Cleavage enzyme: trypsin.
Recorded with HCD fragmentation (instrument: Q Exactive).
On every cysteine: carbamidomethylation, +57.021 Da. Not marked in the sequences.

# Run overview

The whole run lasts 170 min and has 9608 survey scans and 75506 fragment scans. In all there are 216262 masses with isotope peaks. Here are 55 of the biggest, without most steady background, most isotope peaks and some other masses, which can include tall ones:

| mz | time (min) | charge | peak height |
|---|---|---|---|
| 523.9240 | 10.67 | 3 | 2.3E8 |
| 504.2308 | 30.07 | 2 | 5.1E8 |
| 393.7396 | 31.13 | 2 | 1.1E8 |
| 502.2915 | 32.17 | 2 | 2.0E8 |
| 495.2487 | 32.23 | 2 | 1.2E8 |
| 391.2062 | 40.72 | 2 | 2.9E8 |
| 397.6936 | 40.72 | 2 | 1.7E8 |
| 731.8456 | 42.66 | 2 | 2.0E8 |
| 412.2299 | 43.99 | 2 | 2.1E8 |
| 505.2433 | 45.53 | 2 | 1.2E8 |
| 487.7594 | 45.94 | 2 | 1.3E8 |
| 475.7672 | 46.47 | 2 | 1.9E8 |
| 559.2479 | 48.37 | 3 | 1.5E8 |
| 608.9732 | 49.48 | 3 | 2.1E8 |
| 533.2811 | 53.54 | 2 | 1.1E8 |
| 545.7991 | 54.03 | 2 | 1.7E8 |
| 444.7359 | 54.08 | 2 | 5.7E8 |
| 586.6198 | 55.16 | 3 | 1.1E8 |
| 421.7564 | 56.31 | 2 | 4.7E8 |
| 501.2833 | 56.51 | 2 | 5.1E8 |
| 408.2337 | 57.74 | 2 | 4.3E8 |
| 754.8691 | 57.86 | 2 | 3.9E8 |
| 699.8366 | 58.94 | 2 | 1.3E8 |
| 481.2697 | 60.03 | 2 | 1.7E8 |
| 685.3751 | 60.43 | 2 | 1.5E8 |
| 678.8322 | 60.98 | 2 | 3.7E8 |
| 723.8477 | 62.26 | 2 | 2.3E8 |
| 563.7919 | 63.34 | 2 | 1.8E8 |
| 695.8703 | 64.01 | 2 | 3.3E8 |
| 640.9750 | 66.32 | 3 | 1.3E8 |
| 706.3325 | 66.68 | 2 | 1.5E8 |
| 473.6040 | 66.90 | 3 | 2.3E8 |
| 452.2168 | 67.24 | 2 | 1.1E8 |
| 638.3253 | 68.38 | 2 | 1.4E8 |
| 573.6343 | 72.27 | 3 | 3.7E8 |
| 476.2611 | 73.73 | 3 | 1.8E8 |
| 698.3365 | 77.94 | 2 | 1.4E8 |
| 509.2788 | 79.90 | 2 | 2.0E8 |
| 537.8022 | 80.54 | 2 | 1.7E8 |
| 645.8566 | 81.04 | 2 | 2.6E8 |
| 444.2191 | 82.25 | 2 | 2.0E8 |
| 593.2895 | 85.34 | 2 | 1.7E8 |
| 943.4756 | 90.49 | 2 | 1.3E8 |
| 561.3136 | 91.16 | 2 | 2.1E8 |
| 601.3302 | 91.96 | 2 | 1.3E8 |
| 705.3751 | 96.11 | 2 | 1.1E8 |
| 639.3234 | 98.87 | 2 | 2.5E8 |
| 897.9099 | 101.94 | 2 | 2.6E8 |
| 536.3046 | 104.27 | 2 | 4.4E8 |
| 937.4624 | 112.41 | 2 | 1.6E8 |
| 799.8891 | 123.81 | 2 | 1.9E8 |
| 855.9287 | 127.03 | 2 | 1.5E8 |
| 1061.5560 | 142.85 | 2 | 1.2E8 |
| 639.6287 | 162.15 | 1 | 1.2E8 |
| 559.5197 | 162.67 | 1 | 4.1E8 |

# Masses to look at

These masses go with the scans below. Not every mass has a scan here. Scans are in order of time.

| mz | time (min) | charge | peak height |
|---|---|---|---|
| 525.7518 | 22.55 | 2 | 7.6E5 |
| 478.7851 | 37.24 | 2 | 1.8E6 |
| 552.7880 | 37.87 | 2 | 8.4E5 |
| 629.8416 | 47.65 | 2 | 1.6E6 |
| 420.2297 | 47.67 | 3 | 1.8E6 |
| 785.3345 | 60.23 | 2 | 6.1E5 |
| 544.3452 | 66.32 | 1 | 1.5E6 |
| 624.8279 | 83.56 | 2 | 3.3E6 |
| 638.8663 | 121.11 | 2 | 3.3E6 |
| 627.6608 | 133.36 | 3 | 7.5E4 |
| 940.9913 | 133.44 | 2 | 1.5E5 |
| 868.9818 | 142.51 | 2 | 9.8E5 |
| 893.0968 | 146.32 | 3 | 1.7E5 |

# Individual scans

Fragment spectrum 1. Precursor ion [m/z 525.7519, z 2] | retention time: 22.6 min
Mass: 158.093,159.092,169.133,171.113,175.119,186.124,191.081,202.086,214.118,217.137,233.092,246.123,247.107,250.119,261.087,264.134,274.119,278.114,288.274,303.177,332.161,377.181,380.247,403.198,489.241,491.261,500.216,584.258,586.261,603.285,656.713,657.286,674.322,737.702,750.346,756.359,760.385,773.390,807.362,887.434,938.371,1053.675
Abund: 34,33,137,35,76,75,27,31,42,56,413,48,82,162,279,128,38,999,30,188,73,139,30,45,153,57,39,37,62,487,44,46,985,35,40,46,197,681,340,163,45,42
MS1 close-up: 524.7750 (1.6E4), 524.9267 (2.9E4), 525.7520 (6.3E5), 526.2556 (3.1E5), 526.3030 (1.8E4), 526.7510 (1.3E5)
Proposed peptides:
* YNVANGEQR (prob. 0.99)
Peak identities:
- 158.09: y1-NH3+
- 171.11: int VA
- 175.12: y1+
- 186.12: int NV-CO
- 214.12: int NV
- 250.12: a2+
- 261.09: b2-NH3+
- 278.11: b2+
- 303.18: y2+
- 377.18: b3+
- 489.24: y4+
- 586.26: y5-NH3+
- 603.29: y5+
- 674.32: y6+
- 756.36: y7-NH3+
- 773.39: y7+
- 887.43: y8+

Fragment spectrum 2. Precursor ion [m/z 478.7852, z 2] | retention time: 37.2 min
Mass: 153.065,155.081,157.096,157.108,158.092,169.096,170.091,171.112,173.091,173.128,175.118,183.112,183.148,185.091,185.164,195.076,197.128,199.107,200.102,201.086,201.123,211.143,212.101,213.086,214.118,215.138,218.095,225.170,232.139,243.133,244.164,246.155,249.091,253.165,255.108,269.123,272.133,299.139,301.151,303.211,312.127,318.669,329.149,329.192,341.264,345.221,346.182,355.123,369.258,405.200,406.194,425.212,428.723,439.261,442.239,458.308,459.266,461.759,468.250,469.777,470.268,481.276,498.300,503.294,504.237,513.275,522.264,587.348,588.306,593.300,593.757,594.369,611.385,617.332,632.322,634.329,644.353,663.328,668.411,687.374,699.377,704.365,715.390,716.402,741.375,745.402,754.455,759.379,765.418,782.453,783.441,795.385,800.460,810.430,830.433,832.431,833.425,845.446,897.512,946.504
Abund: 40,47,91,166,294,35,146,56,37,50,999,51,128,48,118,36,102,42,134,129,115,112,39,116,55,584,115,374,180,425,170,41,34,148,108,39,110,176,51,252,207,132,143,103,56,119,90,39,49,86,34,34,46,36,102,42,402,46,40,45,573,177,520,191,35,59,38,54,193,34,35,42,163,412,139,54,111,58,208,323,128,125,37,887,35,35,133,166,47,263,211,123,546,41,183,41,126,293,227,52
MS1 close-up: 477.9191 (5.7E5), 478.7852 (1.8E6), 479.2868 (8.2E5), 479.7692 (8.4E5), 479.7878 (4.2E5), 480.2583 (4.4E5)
Proposed peptides:
* RLVEIGNR (prob. 0.99)
Peak identities:
- 157.11: y1-H2O+
- 158.09: y1-NH3+
- 175.12: y1+
- 253.17: b2-NH3+
- 272.13: y2-NH3+
- 341.26: a3+
- 346.18: y3+
- 369.26: b3+
- 442.24: y4-NH3+
- 459.27: y4+
- 469.78: prec-H2O++
- 470.27: prec-NH3++
- 481.28: b4-NH3+
- 498.30: b4+
- 588.31: y5+
- 611.39: b5+
- 668.41: b6+
- 687.37: y6+
- 754.46: a7+
- 765.42: b7-NH3+
- 782.45: b7+
- 783.44: y7-NH3+
- 800.46: y7+

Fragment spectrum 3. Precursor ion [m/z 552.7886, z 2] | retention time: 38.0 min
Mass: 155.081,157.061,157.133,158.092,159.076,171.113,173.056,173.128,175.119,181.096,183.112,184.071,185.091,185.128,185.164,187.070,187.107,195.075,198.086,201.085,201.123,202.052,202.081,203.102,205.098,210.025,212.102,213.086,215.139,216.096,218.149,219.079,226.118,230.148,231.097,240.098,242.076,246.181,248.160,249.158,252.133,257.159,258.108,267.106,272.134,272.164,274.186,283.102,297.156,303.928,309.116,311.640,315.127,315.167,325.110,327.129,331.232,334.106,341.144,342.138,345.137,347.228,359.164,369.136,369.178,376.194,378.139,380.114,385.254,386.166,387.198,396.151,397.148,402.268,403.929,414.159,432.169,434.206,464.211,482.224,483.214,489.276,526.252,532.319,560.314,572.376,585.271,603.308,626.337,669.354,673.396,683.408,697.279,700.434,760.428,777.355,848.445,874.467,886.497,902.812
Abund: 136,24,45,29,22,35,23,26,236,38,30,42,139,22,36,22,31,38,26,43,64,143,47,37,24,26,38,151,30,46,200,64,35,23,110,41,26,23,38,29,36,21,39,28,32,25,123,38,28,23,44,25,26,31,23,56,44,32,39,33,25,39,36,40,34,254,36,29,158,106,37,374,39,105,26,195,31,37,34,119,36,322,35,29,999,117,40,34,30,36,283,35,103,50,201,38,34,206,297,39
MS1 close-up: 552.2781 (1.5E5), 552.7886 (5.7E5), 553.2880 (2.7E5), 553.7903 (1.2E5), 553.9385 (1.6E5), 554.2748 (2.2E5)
Proposed peptides:
* ETNSIALSNR (prob. 0.90)
Peak identities:
- 157.13: int IA-CO
- 158.09: y1-NH3+
- 173.13: int SI-CO
- 175.12: y1+
- 183.11: int SI-H2O
- 184.07: int NS-H2O
- 185.13: int IA
- 198.09: int TN-H2O
- 201.12: int SI
- 202.08: int NS
- 203.10: a2+
- 213.09: b2-H2O+
- 216.10: int TN
- 231.10: b2+
- 272.13: y2-NH3+
- 297.16: int NSI-H2O
- 315.17: int NSI
- 327.13: b3-H2O+
- 345.14: b3+
- 359.16: y3-NH3+
- 376.19: y3+
- 414.16: b4-H2O+
- 432.17: b4+
- 489.28: y4+
- 560.31: y5+
- 673.40: y6+
- 760.43: y7+
- 874.47: y8+

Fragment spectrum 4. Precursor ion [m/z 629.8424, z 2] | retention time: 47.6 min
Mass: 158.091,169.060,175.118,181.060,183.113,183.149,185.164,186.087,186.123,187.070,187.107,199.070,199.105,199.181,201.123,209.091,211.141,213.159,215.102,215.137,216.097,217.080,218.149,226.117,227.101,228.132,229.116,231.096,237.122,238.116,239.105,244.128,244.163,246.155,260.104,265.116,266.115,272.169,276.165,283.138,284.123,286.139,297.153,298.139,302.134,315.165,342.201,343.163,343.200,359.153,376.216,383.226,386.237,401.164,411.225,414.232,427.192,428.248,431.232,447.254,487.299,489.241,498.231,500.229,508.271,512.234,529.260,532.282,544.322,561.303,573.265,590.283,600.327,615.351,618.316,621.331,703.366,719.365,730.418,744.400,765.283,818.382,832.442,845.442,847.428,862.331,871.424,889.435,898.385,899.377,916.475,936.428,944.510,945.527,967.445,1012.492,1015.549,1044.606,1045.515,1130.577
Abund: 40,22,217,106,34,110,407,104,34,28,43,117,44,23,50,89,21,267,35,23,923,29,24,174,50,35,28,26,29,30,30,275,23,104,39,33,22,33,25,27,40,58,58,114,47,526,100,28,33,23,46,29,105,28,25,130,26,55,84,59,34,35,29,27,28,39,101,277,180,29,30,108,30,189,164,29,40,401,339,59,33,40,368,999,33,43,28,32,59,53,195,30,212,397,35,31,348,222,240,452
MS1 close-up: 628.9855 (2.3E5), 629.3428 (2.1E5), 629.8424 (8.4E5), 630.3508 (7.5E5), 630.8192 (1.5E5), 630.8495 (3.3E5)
Proposed peptides:
* KDAVDVVTANAR (prob. 0.99)
Peak identities:
- 158.09: y1-NH3+
- 175.12: y1+
- 183.11: int VT-H2O
- 186.09: int AN
- 187.07: int DA
- 187.11: int VD-CO
- 201.12: int VT
- 215.10: int VD
- 226.12: b2-H2O+
- 227.10: b2-NH3+
- 244.13: b2+
- 246.16: y2+
- 286.14: int DAV
- 297.15: b3-H2O+
- 298.14: b3-NH3+
- 315.17: b3+
- 386.24: a4+
- 401.16: int DAVD
- 414.23: b4+
- 431.23: y4+
- 512.23: b5-NH3+
- 529.26: b5+
- 532.28: y5+
- 621.33: prec-NH3++
- 730.42: y7+
- 845.44: y8+
- 944.51: y9+
- 1015.55: y10+
- 1130.58: y11+

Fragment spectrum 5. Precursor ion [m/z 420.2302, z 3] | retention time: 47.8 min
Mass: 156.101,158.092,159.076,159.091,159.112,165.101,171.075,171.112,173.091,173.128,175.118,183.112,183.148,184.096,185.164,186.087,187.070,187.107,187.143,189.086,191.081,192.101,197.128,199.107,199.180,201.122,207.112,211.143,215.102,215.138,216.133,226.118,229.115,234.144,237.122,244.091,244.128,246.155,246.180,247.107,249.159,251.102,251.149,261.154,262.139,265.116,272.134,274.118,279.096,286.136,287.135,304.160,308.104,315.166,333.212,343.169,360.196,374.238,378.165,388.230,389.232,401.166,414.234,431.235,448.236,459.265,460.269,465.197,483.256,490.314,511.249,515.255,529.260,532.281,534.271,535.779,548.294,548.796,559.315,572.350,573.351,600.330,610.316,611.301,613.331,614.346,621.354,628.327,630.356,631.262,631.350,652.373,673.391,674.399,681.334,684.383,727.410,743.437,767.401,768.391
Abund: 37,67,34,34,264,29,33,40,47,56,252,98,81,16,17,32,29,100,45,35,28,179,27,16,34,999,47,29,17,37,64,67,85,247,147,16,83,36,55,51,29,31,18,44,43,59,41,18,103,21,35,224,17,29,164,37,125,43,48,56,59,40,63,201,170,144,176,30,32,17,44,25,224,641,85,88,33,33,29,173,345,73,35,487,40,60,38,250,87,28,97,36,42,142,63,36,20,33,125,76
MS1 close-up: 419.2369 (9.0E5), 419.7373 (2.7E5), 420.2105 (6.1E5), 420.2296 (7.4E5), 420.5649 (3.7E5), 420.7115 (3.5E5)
Same neutral mass as scan 4, at another charge and at about the same time. Shared peaks include that scan's b2+, b3+, b4+, b5+, y1+, y2+, y4+ and y5+.
Proposed peptides:
* KDAVDVVTANAR (prob. 0.99)
Peak identities:
- 158.09: y1-NH3+
- 175.12: y1+
- 199.11: b4-NH3++
- 216.13: a2+
- 226.12: b2-H2O+
- 244.13: b2+
- 246.16: y2+
- 286.14: int DAV
- 287.14: int TAN
- 315.17: b3+
- 343.17: y3-NH3+
- 360.20: y3+
- 401.17: int DAVD
- 414.23: b4+
- 431.24: y4+
- 511.25: b5-H2O+
- 515.26: y5-NH3+
- 529.26: b5+
- 532.28: y5+
- 534.27: b11-NH3++
- 600.33: a6+
- 610.32: b6-H2O+
- 611.30: b6-NH3+
- 628.33: b6+
- 631.35: y6+

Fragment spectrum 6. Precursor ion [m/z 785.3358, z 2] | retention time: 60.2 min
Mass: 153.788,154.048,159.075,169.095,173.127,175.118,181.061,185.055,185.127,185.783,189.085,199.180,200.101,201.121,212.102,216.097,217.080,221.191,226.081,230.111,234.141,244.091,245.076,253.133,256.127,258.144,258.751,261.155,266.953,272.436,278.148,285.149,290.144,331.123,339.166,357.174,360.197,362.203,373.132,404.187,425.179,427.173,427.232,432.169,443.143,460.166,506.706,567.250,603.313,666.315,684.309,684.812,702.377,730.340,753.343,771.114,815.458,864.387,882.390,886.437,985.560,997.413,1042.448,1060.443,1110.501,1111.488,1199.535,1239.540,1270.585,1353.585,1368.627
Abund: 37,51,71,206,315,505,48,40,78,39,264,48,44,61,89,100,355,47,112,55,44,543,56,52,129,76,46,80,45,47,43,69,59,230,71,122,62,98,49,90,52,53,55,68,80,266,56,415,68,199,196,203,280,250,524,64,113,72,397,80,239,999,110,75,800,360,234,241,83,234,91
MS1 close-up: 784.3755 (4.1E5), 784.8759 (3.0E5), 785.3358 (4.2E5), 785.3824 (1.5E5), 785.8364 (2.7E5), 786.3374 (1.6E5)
Proposed peptides:
* SENELDESVYNDR (prob. 0.99)
Peak identities:
- 175.12: y1+
- 189.09: a2+
- 216.10: int EN-CO
- 217.08: b2+
- 226.08: int EN-H2O
- 244.09: int EN
- 245.08: int DE
- 290.14: y2+
- 331.12: b3+
- 339.17: int NEL-H2O
- 357.17: int NEL
- 373.13: int ENE
- 404.19: y3+
- 432.17: a4+
- 443.14: b4-NH3+
- 460.17: b4+
- 567.25: y4+
- 666.32: y5+
- 753.34: y6+
- 864.39: y7-H2O+
- 882.39: y7+
- 997.41: y8+
- 1110.50: y9+
- 1239.54: y10+
- 1353.59: y11+

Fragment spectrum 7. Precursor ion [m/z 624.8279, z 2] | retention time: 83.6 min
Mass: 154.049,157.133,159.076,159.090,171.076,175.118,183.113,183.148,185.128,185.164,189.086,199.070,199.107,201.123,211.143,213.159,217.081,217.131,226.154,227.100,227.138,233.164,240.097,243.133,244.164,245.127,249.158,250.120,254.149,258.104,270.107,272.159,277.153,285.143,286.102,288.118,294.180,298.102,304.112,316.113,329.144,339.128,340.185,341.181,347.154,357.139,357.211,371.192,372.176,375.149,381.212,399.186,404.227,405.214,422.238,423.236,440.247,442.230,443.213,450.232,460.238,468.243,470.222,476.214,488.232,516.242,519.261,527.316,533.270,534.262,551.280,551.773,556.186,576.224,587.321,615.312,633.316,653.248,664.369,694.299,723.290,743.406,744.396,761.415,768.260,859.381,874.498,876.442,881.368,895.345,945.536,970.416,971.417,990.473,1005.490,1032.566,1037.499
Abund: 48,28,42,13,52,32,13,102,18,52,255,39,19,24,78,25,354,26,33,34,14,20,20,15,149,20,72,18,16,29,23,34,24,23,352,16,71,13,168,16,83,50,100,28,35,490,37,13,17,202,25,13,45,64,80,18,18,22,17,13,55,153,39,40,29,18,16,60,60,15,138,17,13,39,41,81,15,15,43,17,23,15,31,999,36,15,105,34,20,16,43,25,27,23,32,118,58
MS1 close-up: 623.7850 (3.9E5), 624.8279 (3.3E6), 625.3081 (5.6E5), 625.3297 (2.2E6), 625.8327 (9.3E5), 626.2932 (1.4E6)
Proposed peptides:
* SESAIPIEQFK (prob. 0.99)
Peak identities:
- 157.13: int AI-CO
- 159.08: int SA
- 183.15: int IP-CO
- 185.13: int AI
- 189.09: a2+
- 199.07: b2-H2O+
- 211.14: int IP
- 217.08: b2+
- 243.13: int IE
- 254.15: int SAI-H2O
- 270.11: int ESA-H2O
- 272.16: int SAI
- 277.15: y2-NH3+
- 286.10: b3-H2O+
- 288.12: int ESA
- 294.18: y2+
- 304.11: b3+
- 340.19: int PIE
- 347.15: a4+
- 357.14: b4-H2O+
- 371.19: int IEQ
- 375.15: b4+
- 381.21: y6++
- 404.23: y3-H2O+
- 405.21: y3-NH3+
- 422.24: y3+
- 460.24: a5+
- 468.24: int PIEQ
- 470.22: b5-H2O+
- 488.23: b5+
- 533.27: y4-H2O+
- 551.28: y4+
- 615.31: int PIEQF
- 664.37: y5+
- 743.41: y6-H2O+
- 761.42: y6+
- 874.50: y7+
- 945.54: y8+
- 1032.57: y9+

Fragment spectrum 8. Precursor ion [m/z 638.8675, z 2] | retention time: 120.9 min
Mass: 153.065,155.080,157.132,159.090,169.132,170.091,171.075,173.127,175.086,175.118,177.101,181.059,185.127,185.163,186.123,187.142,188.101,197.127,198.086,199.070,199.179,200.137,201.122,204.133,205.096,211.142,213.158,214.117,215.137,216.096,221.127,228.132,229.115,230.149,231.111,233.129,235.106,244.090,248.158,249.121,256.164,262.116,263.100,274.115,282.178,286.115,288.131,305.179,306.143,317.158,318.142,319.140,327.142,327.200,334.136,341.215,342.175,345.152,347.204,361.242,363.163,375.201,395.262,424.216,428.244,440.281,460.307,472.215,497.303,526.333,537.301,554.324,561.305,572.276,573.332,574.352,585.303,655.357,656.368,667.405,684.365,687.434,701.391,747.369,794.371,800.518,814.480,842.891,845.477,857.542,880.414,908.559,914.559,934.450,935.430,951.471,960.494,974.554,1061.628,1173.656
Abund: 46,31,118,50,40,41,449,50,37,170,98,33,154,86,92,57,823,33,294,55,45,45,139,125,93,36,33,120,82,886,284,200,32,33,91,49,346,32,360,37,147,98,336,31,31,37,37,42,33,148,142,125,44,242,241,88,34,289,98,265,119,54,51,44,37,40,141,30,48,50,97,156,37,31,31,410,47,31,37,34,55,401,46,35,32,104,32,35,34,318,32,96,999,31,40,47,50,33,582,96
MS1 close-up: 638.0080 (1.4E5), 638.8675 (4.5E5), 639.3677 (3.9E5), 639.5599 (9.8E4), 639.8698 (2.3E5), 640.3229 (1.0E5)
Proposed peptides:
* NTFGGLINVITK (prob. 0.99)
Peak identities:
- 177.10: int FG-CO
- 185.16: int VI-CO
- 186.12: int NV-CO
- 187.14: int IT-CO
- 188.10: a2+
- 197.13: int IT-H2O
- 198.09: b2-H2O+
- 199.07: b2-NH3+
- 200.14: int IN-CO
- 205.10: int FG
- 213.16: int VI
- 214.12: int NV
- 215.14: int IT
- 216.10: b2+
- 221.13: int TF-CO
- 228.13: int IN
- 230.15: y2-H2O+
- 231.11: int TF-H2O
- 248.16: y2+
- 249.12: int TF
- 262.12: int FGG
- 288.13: int TFG-H2O
- 306.14: int TFG
- 327.20: int INV
- 341.22: int LIN
- 345.15: b3-H2O+
- 361.24: y3+
- 363.16: b3+
- 375.20: int FGGL
- 428.24: int NVIT
- 440.28: int LINV
- 460.31: y4+
- 572.28: b6-H2O+
- 573.33: y11-NH3++
- 574.35: y5+
- 687.43: y6+
- 800.52: y7+
- 857.54: y8+
- 914.56: y9+
- 1061.63: y10+

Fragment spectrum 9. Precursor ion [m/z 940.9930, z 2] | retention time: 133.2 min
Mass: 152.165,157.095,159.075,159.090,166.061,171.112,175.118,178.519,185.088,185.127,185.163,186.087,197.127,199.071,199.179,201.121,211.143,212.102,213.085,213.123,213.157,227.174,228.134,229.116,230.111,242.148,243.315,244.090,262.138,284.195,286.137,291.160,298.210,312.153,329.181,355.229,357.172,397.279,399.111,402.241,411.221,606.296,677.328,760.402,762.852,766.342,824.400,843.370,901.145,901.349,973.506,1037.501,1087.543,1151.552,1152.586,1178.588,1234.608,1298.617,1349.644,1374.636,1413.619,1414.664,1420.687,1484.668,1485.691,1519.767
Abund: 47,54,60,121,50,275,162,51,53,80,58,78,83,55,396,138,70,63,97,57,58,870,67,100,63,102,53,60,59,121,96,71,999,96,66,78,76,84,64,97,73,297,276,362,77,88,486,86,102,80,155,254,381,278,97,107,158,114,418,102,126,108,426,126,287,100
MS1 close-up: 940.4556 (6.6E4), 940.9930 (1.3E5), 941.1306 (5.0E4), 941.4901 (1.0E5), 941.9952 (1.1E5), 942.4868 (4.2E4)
Proposed peptides:
* LLAVADFNNVFAGM(+15.99)NLR (prob. 0.90)
Peak identities:
- 171.11: int AV
- 175.12: y1+
- 185.13: int LA
- 199.18: a2+
- 227.17: b2+
- 228.13: int NL
- 242.15: int AVA
- 284.20: int LAV
- 286.14: int VAD
- 298.21: b3+
- 355.23: int LAVA
- 357.17: int AVAD
- 397.28: b4+
- 402.24: y3+
- 606.30: y5+
- 677.33: y6+
- 760.40: y7-CH4SO+
- 824.40: y7+
- 973.51: y9-CH4SO+
- 1037.50: y9+
- 1151.55: y10+
- 1298.62: y11+
- 1349.64: y12-CH4SO+
- 1413.62: y12+
- 1420.69: y13-CH4SO+
- 1484.67: y13+

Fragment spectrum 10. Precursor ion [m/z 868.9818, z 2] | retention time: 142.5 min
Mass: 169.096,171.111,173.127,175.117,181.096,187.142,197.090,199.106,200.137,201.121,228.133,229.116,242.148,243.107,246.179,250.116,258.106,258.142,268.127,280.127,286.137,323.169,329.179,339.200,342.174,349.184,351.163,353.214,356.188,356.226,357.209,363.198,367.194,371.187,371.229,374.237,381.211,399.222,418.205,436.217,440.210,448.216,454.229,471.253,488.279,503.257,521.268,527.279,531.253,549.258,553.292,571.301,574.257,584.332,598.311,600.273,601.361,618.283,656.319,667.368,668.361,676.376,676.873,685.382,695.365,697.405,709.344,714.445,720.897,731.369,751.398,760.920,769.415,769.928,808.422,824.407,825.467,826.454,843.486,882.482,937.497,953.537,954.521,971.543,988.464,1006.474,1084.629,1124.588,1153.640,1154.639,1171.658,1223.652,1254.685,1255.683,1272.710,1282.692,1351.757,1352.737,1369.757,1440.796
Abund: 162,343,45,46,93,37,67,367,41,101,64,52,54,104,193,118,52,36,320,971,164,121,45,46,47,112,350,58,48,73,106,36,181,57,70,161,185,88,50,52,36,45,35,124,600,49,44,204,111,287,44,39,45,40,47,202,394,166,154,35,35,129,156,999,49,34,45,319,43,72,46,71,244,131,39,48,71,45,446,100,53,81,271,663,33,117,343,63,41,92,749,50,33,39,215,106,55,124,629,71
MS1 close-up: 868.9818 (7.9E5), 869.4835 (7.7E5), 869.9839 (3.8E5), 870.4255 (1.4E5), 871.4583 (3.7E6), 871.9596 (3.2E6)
Proposed peptides:
* QAPAPTSLQELLNQVK (prob. 0.99)
Peak identities:
- 169.10: int AP
- 171.11: int PT-CO
- 173.13: int SL-CO
- 181.10: int PT-H2O
- 199.11: int PT
- 200.14: int LN-CO
- 201.12: int SL
- 228.13: int LN
- 242.15: int LQ
- 243.11: int NQ
- 246.18: y2+
- 258.11: int QE
- 268.13: int PTS-H2O
- 280.13: b3-NH3+
- 286.14: int PTS
- 329.18: int SLQ
- 342.17: int NQV
- 351.16: b4-NH3+
- 356.19: int LNQ
- 356.23: y3-H2O+
- 357.21: y3-NH3+
- 367.19: int PAPT
- 371.19: int LQE
- 374.24: y3+
- 399.22: int PTSL
- 448.22: b5-NH3+
- 454.23: int PAPTS
- 471.25: y4-NH3+
- 488.28: y4+
- 527.28: int PTSLQ
- 549.26: b6-NH3+
- 584.33: y5-NH3+
- 601.36: y5+
- 656.32: int PTSLQE
- 676.38: y12-H2O++
- 676.87: y12-NH3++
- 685.38: y12++
- 714.45: y6+
- 720.90: y13++
- 760.92: y14-NH3++
- 826.45: y7-NH3+
- 843.49: y7+
- 953.54: y8-H2O+
- 954.52: y8-NH3+
- 971.54: y8+
- 1006.47: b10-NH3+
- 1084.63: y9+
- 1153.64: y10-H2O+
- 1154.64: y10-NH3+
- 1171.66: y10+
- 1254.69: y11-H2O+
- 1255.68: y11-NH3+
- 1272.71: y11+
- 1351.76: y12-H2O+
- 1352.74: y12-NH3+
- 1369.76: y12+
- 1440.80: y13+

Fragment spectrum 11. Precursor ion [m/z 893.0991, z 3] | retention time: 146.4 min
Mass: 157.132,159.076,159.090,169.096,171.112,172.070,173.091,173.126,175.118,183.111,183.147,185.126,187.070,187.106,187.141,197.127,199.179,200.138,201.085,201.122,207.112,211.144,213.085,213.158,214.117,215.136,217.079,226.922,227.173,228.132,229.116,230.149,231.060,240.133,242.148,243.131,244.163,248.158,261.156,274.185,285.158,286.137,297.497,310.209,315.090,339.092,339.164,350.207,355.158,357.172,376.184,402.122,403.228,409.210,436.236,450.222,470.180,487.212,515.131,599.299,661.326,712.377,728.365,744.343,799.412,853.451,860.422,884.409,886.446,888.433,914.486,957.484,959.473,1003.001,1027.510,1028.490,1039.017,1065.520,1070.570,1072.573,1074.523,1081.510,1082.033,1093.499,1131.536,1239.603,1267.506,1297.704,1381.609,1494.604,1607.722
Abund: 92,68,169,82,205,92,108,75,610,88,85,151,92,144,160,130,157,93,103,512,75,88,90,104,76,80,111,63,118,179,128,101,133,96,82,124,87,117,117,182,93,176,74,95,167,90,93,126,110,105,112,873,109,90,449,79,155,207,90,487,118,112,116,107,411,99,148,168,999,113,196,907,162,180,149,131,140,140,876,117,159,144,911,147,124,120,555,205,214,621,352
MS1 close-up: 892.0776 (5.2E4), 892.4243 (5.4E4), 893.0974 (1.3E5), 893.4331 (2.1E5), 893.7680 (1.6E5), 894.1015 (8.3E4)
Proposed peptides:
* DDNGISASELQDLGGIIASSLYSTTK with a sodium ion in place of a proton (+21.982 Da); the site is not settled (prob. 0.90)
Peak identities:
- 157.13: int IA-CO
- 159.08: int SA
- 171.11: int GI
- 172.07: int NG
- 173.13: int IS-CO
- 183.11: int IS-H2O
- 185.13: int IA
- 199.18: int II-CO
- 201.12: int IS
- 227.17: int II
- 228.13: int LGG
- 229.12: int DL
- 230.15: y2-H2O+
- 231.06: b2+
- 242.15: int LQ
- 248.16: y2+
- 286.14: int DLG
- 357.17: int LQD
- 402.12: b4+
- 436.24: y4+
- 599.30: y5+
- 712.38: y6+
- 799.41: y7+
- 886.45: y8+
- 957.48: y9+
- 959.47: y18++
- 1003.00: y19++
- 1070.57: y10+
- 1082.03: y21++
- 1267.51: b12+
- 1297.70: y13+
- 1494.60: b15+
- 1607.72: b16+

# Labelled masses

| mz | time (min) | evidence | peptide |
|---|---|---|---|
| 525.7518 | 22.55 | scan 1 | YNVANGEQR |
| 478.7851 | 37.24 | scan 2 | RLVEIGNR |
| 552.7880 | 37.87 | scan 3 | ETNSIALSNR |
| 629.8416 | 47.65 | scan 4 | KDAVDVVTANAR |
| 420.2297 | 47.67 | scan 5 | KDAVDVVTANAR |
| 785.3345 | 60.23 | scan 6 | SENELDESVYNDR |
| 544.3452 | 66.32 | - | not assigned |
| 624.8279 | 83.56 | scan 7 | SESAIPIEQFK |
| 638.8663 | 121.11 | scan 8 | NTFGGLINVITK |
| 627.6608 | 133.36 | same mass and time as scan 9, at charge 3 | LLAVADFNNVFAGM(+15.99)NLR |
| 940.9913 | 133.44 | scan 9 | LLAVADFNNVFAGM(+15.99)NLR |
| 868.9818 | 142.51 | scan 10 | QAPAPTSLQELLNQVK |
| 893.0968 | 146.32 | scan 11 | DDNGISASELQDLGGIIASSLYSTTK + a sodium ion in place of a proton (+21.982 Da) (site open) |